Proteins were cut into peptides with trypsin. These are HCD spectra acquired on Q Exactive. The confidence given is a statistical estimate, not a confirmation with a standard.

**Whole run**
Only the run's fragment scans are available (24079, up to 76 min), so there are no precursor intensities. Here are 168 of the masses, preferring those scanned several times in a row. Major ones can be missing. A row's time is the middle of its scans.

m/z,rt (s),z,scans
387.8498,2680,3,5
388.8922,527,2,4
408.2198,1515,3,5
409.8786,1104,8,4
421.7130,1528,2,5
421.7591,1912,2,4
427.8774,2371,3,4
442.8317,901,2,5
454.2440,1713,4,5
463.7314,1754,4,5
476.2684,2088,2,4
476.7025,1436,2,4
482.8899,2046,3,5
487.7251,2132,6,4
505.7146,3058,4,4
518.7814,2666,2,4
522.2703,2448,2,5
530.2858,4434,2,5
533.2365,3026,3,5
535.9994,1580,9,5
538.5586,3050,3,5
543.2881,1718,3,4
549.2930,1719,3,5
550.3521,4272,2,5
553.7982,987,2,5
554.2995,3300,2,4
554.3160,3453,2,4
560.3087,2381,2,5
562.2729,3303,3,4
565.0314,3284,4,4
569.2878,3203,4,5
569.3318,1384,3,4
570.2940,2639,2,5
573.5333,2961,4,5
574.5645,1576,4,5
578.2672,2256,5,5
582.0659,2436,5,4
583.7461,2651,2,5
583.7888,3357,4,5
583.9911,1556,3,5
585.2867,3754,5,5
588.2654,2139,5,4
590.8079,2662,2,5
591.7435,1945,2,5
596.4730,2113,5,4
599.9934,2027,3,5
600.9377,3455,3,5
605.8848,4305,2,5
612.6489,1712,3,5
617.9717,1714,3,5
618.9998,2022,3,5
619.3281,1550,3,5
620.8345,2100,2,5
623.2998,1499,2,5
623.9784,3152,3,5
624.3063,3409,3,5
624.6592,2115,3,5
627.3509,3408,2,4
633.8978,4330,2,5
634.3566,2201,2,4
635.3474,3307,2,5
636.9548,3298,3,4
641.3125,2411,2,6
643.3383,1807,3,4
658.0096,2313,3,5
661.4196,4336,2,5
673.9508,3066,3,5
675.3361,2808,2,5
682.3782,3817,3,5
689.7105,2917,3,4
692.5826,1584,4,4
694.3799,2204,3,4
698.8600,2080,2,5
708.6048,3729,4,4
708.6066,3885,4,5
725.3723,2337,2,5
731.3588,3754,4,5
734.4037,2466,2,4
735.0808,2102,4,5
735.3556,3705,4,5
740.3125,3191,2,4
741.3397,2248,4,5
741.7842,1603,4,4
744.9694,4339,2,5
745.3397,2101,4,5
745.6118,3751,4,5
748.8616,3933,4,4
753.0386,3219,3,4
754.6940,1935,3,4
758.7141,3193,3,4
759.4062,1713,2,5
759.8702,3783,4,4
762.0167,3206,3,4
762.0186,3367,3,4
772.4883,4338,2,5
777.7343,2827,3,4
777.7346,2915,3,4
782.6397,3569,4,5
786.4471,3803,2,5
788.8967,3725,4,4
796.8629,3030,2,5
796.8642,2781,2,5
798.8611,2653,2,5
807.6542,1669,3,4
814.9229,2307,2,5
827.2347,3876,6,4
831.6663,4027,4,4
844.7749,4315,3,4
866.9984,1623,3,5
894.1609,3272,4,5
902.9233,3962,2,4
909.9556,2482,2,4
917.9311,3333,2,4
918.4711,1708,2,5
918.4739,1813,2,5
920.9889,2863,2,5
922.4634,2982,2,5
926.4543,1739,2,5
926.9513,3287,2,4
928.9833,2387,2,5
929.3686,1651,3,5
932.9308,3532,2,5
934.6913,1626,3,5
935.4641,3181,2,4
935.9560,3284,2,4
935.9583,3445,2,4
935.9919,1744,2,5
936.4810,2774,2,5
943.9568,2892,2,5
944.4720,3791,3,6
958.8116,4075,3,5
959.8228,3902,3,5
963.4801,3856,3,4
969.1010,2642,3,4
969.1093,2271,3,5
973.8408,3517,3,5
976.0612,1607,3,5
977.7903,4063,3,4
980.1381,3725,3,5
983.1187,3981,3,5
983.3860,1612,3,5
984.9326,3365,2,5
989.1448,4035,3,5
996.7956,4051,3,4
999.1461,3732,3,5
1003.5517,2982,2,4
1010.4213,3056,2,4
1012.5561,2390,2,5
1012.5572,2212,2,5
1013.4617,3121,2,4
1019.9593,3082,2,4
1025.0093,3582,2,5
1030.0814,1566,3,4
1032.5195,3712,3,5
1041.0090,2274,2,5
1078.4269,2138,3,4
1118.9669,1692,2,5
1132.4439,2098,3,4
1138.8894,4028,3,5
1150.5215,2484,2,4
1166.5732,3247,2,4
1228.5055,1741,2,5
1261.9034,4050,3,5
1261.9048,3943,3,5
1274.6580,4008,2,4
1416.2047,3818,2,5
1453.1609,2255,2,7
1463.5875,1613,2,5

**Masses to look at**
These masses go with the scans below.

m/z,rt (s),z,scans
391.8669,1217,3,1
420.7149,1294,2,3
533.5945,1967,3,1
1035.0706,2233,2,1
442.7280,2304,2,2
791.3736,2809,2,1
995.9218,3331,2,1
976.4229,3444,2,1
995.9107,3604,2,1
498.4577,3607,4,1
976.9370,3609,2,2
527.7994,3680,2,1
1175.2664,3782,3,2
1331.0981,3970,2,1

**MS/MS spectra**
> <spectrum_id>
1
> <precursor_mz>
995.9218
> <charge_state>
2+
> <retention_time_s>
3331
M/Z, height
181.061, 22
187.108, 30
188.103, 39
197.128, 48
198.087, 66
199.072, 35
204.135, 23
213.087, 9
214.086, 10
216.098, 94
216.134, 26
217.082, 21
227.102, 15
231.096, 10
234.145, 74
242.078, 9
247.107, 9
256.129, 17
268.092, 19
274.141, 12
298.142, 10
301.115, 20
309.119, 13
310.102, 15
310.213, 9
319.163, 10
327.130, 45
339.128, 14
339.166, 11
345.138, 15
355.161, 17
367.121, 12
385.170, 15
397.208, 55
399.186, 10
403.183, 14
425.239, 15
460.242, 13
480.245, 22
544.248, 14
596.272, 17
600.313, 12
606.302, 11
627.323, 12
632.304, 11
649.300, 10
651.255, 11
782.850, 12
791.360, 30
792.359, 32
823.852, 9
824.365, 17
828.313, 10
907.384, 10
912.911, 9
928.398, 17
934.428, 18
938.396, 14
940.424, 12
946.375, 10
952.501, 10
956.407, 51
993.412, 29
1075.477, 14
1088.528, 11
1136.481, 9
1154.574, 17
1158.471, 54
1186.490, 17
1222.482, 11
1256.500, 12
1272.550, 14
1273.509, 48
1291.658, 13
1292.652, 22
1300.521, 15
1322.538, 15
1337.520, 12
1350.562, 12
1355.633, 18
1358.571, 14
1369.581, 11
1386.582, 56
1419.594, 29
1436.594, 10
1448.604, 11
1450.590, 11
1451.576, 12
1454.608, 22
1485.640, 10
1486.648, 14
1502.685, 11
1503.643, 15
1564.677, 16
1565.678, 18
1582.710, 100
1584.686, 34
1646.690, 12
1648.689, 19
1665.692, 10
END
Annotated peaks:
188.103 → a2
198.087 → b2-18
199.072 → b2-17
216.098 → b2
216.134 → y2-18
234.145 → y2
310.213 → PVL internal
327.130 → b3-18
345.138 → b3
397.208 → y3
425.239 → PVLD internal
480.245 → y4-64
544.248 → y4
823.852 → y14^2
934.428 → y8-64
993.412 → b9
1158.471 → y10-64
1222.482 → y10
1300.521 → b12
1337.520 → y11
1386.582 → y12-64
1450.590 → y12
1485.640 → y13-64
1486.648 → y13-64 iso1
1582.710 → y14-64
1646.690 → y14
Ranking:
#1 NTEPVLDSDGSYFM(+15.99)YSK plus a sodium ion in place of a proton (+21.982 Da), site not determined, fairly confident

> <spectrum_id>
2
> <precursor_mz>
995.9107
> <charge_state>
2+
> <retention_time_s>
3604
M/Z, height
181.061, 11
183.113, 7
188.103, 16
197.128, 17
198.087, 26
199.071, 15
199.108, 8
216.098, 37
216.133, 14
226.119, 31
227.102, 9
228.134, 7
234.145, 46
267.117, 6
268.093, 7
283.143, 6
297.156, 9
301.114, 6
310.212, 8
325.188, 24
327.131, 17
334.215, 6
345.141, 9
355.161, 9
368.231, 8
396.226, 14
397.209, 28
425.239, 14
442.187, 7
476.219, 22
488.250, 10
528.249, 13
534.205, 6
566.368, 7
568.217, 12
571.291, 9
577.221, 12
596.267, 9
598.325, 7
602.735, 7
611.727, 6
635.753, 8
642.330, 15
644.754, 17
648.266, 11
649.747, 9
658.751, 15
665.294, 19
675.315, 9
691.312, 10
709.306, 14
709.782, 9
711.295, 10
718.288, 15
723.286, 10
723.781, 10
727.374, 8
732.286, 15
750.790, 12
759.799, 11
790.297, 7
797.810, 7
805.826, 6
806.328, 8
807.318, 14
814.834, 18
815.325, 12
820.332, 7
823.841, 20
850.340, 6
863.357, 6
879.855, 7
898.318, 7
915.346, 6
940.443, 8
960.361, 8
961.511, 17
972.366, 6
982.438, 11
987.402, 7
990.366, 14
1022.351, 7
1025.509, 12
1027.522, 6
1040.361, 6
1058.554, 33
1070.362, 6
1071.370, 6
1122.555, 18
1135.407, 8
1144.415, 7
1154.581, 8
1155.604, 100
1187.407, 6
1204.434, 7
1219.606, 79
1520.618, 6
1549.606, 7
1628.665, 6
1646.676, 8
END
Same precursor as scan 1, but 5 min later. A modification may sit on another residue here, which would move the fragments between the two sites. The peaks in common include scan 1's b2, b3, y2, y3, y14 and y14^2.
Annotated peaks:
188.103 → a2
198.087 → b2-18
199.071 → b2-17
216.098 → b2
216.133 → y2-18
234.145 → y2
310.212 → PVL internal
327.131 → b3-18
345.141 → b3
397.209 → y3
425.239 → PVLD internal
528.249 → y4
611.727 → y10^2
675.315 → y5
814.834 → y14-18^2
815.325 → y14-17^2
823.841 → y14^2
879.855 → y15-17^2
982.438 → y8
987.402 → prec-17^2
1135.407 → y9
1204.434 → y10-18
1549.606 → y13
1628.665 → y14-18
1646.676 → y14
Ranking:
#1 NTEPVLDSDGSYFMYSK + a calcium ion in place of two protons (+37.947 Da) (site open), fairly confident

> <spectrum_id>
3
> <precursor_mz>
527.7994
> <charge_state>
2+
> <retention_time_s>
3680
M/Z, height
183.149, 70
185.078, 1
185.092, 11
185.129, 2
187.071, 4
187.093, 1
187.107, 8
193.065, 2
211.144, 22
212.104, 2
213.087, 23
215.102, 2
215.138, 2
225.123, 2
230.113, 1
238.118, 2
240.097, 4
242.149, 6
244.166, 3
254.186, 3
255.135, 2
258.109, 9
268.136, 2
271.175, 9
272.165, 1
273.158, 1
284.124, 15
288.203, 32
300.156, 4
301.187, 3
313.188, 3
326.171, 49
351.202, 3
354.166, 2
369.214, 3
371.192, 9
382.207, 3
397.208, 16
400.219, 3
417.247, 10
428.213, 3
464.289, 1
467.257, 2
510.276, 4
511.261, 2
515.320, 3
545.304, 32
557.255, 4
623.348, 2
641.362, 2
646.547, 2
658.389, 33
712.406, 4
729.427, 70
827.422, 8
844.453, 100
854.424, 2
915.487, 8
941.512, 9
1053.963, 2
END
Annotated peaks:
183.149 → a2
185.129 → AL internal
187.071 → AD internal
211.144 → b2
230.113 → QE-28 internal
240.097 → QE-18 internal
242.149 → LQ internal
258.109 → QE internal
271.175 → y2-17
273.158 → y4^2
288.203 → y2
300.156 → DAL internal
313.188 → ALQ internal
326.171 → b3
369.214 → a4
371.192 → LQE internal
397.208 → b4
400.219 → y3-17
417.247 → y3
428.213 → DALQ internal
545.304 → y4
641.362 → y5-17
658.389 → y5
712.406 → y6-17
729.427 → y6
827.422 → y7-17
844.453 → y7
915.487 → y8
Ranking:
#1 (+26.02)-LADALQELR, fairly confident

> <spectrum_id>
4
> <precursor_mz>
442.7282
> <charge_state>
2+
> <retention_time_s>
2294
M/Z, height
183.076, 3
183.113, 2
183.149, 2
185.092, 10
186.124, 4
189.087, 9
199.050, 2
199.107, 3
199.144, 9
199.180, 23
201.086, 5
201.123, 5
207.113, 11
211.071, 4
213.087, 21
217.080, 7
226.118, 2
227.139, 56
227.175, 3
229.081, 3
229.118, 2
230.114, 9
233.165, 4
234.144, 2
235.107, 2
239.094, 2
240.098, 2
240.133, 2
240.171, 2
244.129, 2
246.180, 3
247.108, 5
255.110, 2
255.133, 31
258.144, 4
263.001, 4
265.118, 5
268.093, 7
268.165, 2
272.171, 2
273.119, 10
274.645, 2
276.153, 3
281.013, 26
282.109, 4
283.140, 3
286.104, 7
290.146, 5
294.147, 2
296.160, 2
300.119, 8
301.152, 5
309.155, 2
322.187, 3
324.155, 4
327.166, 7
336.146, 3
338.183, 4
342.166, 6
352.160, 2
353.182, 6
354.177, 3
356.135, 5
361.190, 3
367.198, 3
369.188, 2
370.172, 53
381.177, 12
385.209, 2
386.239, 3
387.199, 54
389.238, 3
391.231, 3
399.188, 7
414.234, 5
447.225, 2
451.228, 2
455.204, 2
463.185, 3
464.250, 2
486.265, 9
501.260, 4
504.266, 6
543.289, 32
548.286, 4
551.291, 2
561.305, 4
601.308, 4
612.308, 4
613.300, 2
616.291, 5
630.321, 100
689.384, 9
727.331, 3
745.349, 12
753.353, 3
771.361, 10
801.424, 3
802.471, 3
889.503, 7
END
Annotated peaks:
185.092 → PD-28 internal
213.087 → PD internal
226.118 → SGV-18 internal
227.139 → a2
244.129 → SGV internal
255.133 → b2
273.119 → y2-17
290.146 → y2
324.155 → b3-18
342.166 → b3
369.188 → y3-18
370.172 → y3-17
381.177 → b4-18
387.199 → y3
399.188 → b4
486.265 → y4
543.289 → y5
612.308 → y6-18
613.300 → y6-17
630.321 → y6
727.331 → y7-18
745.349 → y7
Ranking:
#1 (+26.02)-LDSGVPDR, fairly confident

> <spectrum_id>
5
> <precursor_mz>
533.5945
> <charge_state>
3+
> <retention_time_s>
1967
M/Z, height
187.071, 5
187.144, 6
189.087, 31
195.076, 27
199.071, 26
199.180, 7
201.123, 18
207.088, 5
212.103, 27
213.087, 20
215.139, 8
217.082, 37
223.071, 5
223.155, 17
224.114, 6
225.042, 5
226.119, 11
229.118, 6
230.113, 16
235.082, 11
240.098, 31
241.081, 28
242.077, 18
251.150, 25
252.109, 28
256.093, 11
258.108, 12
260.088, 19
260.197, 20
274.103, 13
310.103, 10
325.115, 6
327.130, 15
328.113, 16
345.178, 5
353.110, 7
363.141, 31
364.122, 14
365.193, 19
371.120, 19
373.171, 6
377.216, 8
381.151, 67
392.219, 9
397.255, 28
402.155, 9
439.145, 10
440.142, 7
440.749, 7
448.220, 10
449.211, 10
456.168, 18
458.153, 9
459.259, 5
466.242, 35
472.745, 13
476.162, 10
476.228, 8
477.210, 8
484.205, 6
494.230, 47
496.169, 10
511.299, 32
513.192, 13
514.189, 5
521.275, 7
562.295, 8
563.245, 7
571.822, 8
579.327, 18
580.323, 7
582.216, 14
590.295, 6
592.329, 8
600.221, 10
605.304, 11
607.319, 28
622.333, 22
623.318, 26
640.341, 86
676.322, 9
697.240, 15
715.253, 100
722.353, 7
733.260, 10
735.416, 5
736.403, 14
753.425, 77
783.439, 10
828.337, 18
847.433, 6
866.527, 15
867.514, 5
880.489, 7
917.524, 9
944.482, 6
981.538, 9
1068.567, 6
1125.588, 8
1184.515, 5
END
Annotated peaks:
230.113 → a2
240.098 → b2-18
241.081 → b2-17
242.077 → GSD-18 internal
256.093 → SEG-18 internal
258.108 → b2
260.088 → GSD internal
260.197 → y2
274.103 → SEG internal
327.130 → b3-18
328.113 → b3-17
363.141 → ENH-18 internal
365.193 → NHI internal
373.171 → GSDL internal
377.216 → y6^2
381.151 → ENH internal
397.255 → y3
456.168 → b4-18
511.299 → y4
513.192 → b5-18
600.221 → b6-18
622.333 → y5-18
623.318 → y5-17
640.341 → y5
715.253 → b7-18
733.260 → b7
735.416 → y6-18
736.403 → y6-17
753.425 → y6
828.337 → b8-18
981.538 → y8
1068.567 → y9
1125.588 → y10
1184.515 → b11-18
Ranking:
#1 QESEGSDLLENHIK, confident

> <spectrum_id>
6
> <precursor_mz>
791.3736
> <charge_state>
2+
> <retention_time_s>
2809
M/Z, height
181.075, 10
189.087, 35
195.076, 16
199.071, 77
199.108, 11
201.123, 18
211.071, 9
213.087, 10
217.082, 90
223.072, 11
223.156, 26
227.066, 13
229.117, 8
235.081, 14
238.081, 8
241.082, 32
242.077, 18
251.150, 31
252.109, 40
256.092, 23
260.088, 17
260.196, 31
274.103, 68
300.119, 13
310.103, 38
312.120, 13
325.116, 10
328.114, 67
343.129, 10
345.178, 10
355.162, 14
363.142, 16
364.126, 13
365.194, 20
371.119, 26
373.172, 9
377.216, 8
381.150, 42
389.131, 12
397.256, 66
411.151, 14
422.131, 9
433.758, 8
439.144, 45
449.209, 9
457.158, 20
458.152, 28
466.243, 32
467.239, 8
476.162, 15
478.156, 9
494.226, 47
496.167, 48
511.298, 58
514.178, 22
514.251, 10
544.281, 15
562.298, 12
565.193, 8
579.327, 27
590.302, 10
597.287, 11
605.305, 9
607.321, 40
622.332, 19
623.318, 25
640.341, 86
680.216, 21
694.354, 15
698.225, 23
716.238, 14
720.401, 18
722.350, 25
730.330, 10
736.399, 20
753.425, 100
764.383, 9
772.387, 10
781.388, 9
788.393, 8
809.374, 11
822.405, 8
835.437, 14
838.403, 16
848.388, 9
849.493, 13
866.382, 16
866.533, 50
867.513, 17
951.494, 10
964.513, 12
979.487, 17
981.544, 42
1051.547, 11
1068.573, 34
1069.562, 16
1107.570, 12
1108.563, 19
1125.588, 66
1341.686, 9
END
Relative to scan 5, the neutral mass is about 17.03 Da lighter. Shared peaks include that scan's y2, y3, y4, y5, y6, y8, y9 and y10. Moved by the same mass: scan 5's b2 to 241.082, b7 to 716.238.
Annotated peaks:
189.087 → ES-28 internal
199.071 → ES-18 internal
201.123 → DL-28 internal
213.087 → a2
217.082 → ES internal
223.072 → b2-18
223.156 → HI-28 internal
229.117 → DL internal
241.082 → b2
242.077 → GSD-18 internal
251.150 → HI internal
252.109 → NH internal
256.092 → SEG-18 internal
260.088 → GSD internal
260.196 → y2
274.103 → SEG internal
300.119 → a3
310.103 → b3-18
328.114 → b3
363.142 → ENH-18 internal
365.194 → NHI internal
373.172 → GSDL internal
381.150 → ENH internal
389.131 → EGSD internal
397.256 → y3
433.758 → y7^2
439.144 → b4-18
457.158 → b4
496.167 → b5-18
511.298 → y4
514.178 → b5
622.332 → y5-18
623.318 → y5-17
640.341 → y5
698.225 → b7-18
716.238 → b7
736.399 → y6-17
753.425 → y6
964.513 → y8-17
981.544 → y8
1051.547 → y9-17
1068.573 → y9
1107.570 → y10-18
1108.563 → y10-17
1125.588 → y10
Ranking:
#1 (-17.03)-QESEGSDLLENHIK, confident

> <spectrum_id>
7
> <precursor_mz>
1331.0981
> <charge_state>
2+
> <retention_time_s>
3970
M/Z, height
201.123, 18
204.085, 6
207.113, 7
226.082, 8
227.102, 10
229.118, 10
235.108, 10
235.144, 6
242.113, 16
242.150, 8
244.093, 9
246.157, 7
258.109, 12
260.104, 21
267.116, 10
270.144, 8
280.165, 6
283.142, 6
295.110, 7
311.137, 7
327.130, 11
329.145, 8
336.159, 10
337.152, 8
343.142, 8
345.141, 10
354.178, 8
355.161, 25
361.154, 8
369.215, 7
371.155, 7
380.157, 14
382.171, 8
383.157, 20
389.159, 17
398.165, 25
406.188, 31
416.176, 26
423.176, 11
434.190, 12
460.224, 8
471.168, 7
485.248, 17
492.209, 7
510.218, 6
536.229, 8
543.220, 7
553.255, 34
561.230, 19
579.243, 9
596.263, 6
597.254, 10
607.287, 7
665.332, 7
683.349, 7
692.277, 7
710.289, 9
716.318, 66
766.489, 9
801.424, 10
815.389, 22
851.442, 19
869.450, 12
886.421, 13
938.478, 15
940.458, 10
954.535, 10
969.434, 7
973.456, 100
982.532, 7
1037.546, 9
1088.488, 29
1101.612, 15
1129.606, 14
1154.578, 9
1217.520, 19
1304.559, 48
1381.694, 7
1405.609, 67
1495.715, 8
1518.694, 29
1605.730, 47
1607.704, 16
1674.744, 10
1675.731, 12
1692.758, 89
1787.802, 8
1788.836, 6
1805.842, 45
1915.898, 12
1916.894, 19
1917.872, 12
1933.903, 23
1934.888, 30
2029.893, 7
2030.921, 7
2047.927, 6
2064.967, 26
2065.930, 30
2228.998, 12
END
Annotated peaks:
201.123 → LS internal
207.113 → AY-28 internal
235.108 → AY internal
242.150 → QL internal
244.093 → b3-18
246.157 → y2
267.116 → YM-28 internal
283.142 → YF-28 internal
295.110 → YM internal
311.137 → YF internal
336.159 → TAY internal
345.141 → b4-18
389.159 → y3-17
406.188 → y3
416.176 → b5-18
434.190 → b5
460.224 → MQLS internal
471.168 → YFC(+57.02) internal
536.229 → y4-17
553.255 → y4
579.243 → b6-18
597.254 → b6
710.289 → b7-18
716.318 → y5
815.389 → y6
886.421 → y7
969.434 → b9
973.456 → y8
1088.488 → y9
1217.520 → y10
1304.559 → y11
1405.609 → y12
1518.694 → y13
1605.730 → y14
1674.744 → y15-18
1675.731 → y15-17
1692.758 → y15
1788.836 → y16-17
1805.842 → y16
1915.898 → y17-18
1916.894 → y17-17
1933.903 → y17
2047.927 → y18-17
2064.967 → y18
Ranking:
#1 SSSTAYMQLSSLTSEDSAVYFC(+57.02)AR, confident

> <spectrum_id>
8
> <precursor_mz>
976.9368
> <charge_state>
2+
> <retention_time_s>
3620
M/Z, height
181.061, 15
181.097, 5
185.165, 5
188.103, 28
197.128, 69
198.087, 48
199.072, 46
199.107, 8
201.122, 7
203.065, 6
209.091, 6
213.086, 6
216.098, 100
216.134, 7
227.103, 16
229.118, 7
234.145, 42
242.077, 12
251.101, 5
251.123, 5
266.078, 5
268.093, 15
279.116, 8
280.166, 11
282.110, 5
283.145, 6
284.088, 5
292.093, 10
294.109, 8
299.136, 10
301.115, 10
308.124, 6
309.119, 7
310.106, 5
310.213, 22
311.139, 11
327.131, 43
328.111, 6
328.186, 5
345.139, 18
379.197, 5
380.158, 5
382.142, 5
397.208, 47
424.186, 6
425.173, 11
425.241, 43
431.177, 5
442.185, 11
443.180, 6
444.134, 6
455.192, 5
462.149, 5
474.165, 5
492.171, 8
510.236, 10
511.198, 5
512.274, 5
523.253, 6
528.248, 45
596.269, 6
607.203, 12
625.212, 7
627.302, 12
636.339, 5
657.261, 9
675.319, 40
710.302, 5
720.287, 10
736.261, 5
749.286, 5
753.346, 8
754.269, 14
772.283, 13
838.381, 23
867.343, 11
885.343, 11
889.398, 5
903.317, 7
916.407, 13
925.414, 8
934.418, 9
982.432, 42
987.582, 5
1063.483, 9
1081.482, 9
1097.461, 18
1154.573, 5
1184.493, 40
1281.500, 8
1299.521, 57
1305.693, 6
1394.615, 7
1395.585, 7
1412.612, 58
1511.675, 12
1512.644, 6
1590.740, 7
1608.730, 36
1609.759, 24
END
Compared with scan 2, this peptide measures about 37.95 Da lighter. Recurring here: that scan's b2, b3, y2, y3, y4, y5 and y8. Moved by the same mass: scan 2's y9 to 1097.461, y13 to 1511.675, y14 to 1608.730.
Annotated peaks:
188.103 → a2
197.128 → PV internal
198.087 → b2-18
199.072 → b2-17
199.107 → EP-28 internal
201.122 → LD-28 internal
203.065 → DS internal
209.091 → EP-18 internal
216.098 → b2
216.134 → y2-18
227.103 → EP internal
229.118 → LD internal
234.145 → y2
251.101 → SY internal
251.123 → FM-28 internal
279.116 → FM internal
283.145 → YF-28 internal
308.124 → GSY internal
310.213 → PVL internal
311.139 → YF internal
327.131 → b3-18
328.111 → b3-17
328.186 → VLD internal
345.139 → b3
379.197 → y3-18
382.142 → MYS internal
397.208 → y3
424.186 → b4-18
425.241 → PVLD internal
431.177 → LDSD internal
455.192 → GSYF internal
510.236 → y4-18
512.274 → PVLDS internal
523.253 → b5-18
528.248 → y4
627.302 → PVLDSD internal
636.339 → b6-18
675.319 → y5
838.381 → y6
925.414 → y7
982.432 → y8
1097.461 → y9
1184.493 → y10
1281.500 → y11-18
1299.521 → y11
1395.585 → y12-17
1412.612 → y12
1511.675 → y13
1608.730 → y14
Ranking:
#1 NTEPVLDSDGSYFMYSK, confident

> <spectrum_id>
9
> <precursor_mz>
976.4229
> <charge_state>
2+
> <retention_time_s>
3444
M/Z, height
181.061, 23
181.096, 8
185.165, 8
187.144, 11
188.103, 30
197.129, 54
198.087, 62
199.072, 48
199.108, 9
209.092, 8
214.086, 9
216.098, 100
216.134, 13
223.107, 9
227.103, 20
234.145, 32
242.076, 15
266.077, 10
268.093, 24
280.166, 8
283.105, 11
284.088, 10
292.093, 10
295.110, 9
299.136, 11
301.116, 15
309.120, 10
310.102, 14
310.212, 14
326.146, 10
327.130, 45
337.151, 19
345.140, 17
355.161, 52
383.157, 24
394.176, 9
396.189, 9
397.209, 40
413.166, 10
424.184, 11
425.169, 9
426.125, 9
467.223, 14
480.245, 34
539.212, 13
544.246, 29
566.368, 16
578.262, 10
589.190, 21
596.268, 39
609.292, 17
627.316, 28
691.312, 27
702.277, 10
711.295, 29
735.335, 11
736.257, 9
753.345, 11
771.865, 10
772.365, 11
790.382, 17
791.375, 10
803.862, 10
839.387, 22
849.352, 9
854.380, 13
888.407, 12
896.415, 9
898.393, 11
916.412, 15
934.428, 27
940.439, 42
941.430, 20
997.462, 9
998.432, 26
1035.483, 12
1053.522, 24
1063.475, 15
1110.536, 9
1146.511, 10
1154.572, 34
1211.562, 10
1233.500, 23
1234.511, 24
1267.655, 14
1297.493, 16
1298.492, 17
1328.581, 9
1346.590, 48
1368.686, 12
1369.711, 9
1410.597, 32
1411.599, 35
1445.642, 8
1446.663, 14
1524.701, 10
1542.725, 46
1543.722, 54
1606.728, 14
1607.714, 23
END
Annotated peaks: no ion series assigned
Ranking: unidentified

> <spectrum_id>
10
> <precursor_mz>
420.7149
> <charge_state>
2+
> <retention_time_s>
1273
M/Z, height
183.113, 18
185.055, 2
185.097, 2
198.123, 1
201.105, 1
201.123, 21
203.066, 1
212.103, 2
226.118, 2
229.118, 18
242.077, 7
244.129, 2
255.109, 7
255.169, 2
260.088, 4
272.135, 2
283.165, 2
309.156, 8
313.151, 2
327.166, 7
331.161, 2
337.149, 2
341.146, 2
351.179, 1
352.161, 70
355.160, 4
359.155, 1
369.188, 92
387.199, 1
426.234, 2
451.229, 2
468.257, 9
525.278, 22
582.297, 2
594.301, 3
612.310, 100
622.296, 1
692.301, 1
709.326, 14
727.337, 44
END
Annotated peaks:
185.055 → DS-18 internal
201.123 → a2
203.066 → DS internal
226.118 → y4-17^2
229.118 → b2
242.077 → DSG-18 internal
244.129 → SGV internal
255.109 → y2-17
260.088 → DSG internal
272.135 → y2
351.179 → y3-18
352.161 → y3-17
355.160 → b4-18
359.155 → DSGV internal
369.188 → y3
451.229 → y4-17
468.257 → y4
525.278 → y5
594.301 → y6-18
612.310 → y6
709.326 → y7-18
727.337 → y7
Ranking:
#1 LDSGVPD(-18.01)R, fairly confident

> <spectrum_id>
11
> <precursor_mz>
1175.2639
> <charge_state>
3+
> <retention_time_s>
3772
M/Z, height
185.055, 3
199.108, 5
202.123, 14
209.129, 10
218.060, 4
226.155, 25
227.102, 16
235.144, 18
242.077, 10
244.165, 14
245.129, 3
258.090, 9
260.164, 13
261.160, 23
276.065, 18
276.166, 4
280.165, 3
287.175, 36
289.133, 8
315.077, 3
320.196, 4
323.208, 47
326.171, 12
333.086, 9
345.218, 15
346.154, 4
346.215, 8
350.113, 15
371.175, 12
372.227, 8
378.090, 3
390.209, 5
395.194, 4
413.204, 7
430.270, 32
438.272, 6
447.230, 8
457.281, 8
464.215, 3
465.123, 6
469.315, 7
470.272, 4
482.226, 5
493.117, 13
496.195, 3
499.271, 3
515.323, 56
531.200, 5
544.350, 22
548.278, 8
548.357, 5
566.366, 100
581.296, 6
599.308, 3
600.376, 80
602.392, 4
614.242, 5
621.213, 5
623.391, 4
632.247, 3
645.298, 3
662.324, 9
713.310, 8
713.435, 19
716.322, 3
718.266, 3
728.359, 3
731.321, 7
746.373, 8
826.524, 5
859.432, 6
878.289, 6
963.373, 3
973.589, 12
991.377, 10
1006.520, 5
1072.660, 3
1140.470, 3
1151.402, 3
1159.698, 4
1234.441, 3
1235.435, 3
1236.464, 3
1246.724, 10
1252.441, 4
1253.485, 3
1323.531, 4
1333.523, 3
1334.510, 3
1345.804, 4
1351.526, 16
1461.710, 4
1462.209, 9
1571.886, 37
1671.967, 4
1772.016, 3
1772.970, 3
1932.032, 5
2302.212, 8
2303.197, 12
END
Annotated peaks:
226.155 → y2-18
244.165 → y2
469.315 → y4
566.366 → y5
713.435 → y6
826.524 → y7
973.589 → y8
1072.660 → y9
1159.698 → y10
Ranking:
#1 TVERKC(+57.02)C(+57.02)VEC(+57.02)PPC(+57.02)PAPPVAGPSVFLFPPKPK at M+2, fairly confident

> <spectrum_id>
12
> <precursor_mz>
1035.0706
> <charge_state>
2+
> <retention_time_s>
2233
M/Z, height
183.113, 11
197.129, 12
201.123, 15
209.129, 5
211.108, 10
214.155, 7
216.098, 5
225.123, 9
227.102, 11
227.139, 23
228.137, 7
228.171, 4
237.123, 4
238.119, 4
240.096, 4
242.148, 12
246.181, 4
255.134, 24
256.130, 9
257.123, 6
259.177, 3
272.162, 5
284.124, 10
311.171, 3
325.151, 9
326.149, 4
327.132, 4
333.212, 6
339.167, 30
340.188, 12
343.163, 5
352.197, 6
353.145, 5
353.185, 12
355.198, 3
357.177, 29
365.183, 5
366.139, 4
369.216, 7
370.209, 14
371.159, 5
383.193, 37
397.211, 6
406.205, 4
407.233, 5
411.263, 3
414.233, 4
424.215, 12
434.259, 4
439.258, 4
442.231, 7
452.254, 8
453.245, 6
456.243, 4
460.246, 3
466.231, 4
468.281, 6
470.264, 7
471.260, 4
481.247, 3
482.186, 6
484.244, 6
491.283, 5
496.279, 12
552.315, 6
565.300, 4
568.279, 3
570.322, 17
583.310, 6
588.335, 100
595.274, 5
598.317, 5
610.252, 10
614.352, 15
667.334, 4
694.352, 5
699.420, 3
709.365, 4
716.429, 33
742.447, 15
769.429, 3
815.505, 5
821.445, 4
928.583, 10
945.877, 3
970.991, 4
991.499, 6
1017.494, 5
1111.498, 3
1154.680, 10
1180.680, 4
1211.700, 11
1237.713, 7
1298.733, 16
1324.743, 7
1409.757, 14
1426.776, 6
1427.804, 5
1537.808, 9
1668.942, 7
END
Annotated peaks:
240.096 → b2-17
257.123 → b2
352.197 → b3-18
353.185 → b3-17
370.209 → b3
453.245 → QLNP internal
466.231 → b4-18
484.244 → b4
570.322 → y5-18
588.335 → y5
699.420 → y6-17
716.429 → y6
769.429 → b14^2
1537.808 → b14
Ranking:
#1 QQLNPSEISEIIKGRIDK at M+1, doubtful

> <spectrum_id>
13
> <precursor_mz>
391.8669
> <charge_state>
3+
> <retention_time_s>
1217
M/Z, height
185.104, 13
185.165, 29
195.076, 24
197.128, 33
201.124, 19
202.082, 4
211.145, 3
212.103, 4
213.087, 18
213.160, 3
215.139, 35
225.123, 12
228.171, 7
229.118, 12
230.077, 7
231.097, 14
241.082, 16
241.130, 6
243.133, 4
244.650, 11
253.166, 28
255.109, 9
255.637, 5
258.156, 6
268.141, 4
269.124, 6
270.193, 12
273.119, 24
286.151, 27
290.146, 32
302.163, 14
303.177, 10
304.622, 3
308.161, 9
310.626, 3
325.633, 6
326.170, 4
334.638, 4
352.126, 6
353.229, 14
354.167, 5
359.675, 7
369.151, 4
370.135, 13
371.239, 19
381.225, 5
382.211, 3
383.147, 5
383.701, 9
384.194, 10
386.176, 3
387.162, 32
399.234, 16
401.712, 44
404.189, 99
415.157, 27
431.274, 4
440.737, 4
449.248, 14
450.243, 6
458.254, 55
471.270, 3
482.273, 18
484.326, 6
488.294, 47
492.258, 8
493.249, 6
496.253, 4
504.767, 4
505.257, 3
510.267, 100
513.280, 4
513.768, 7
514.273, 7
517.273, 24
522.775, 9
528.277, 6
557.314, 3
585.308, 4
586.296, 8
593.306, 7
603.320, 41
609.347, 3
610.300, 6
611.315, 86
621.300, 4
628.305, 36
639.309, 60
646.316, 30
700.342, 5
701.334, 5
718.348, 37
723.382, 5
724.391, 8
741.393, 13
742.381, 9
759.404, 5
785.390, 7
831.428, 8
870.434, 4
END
Annotated peaks:
202.082 → ND-28 internal
215.139 → EL-28 internal
225.123 → EL-18 internal
230.077 → ND internal
231.097 → a2
241.082 → b2-18
243.133 → EL internal
255.637 → b4-18^2
258.156 → RE-28 internal
268.141 → y6^3
270.193 → LR internal
273.119 → y2-17
286.151 → RE internal
290.146 → y2
354.167 → b3-18
381.225 → ELR-18 internal
386.176 → y3-18
387.162 → y3-17
399.234 → ELR internal
401.712 → y6^2
404.189 → y3
449.248 → y7-18^2
458.254 → y7^2
510.267 → b4-18
513.280 → RELN internal
513.768 → y8-18^2
514.273 → y8-18^2 iso1
517.273 → y4
522.775 → y8^2
528.277 → b4
628.305 → y5-18
639.309 → b5-18
646.316 → y5
785.390 → y6-17
Ranking:
#1 EELRELNDR, confident

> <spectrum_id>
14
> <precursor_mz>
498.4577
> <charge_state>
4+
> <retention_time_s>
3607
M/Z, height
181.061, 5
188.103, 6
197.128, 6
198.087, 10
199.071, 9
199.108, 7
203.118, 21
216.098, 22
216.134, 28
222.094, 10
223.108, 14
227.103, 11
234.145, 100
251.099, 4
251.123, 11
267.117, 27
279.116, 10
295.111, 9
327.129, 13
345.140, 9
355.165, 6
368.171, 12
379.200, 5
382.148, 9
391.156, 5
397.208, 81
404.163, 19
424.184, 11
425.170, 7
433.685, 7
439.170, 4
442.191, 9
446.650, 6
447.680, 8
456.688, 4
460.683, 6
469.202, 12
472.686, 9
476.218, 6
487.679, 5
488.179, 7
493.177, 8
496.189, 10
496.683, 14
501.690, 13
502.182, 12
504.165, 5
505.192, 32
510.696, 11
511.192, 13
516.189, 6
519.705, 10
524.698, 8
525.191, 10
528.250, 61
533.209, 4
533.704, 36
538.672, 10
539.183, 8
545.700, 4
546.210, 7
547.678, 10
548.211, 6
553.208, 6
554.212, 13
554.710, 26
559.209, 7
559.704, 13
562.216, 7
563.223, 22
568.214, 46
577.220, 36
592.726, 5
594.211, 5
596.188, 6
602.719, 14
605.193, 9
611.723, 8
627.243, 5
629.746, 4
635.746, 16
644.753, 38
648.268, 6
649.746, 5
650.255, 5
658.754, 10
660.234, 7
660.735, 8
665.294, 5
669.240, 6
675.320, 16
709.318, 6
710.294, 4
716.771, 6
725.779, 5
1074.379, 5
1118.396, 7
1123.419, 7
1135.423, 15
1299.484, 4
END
Annotated peaks: no ion series assigned
Ranking: none found

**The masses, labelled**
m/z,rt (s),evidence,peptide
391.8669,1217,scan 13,EELRELNDR
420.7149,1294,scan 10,LDSGVPD(-18.01)R
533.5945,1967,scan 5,QESEGSDLLENHIK
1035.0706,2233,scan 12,QQLNPSEISEIIKGRIDK at M+1 (only a guess)
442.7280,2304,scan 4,(+26.02)-LDSGVPDR
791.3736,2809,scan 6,(-17.03)-QESEGSDLLENHIK
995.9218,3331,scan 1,NTEPVLDSDGSYFM(+15.99)YSK with a sodium ion in place of a proton (+21.982 Da); the site is not settled
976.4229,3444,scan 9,unknown
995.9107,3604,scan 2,"NTEPVLDSDGSYFMYSK, carrying a calcium ion in place of two protons (+37.947 Da) at an undetermined site"
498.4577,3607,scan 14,unknown
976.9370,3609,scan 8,NTEPVLDSDGSYFMYSK
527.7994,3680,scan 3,(+26.02)-LADALQELR
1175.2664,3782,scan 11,TVERKC(+57.02)C(+57.02)VEC(+57.02)PPC(+57.02)PAPPVAGPSVFLFPPKPK at M+2
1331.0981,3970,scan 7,SSSTAYMQLSSLTSEDSAVYFC(+57.02)AR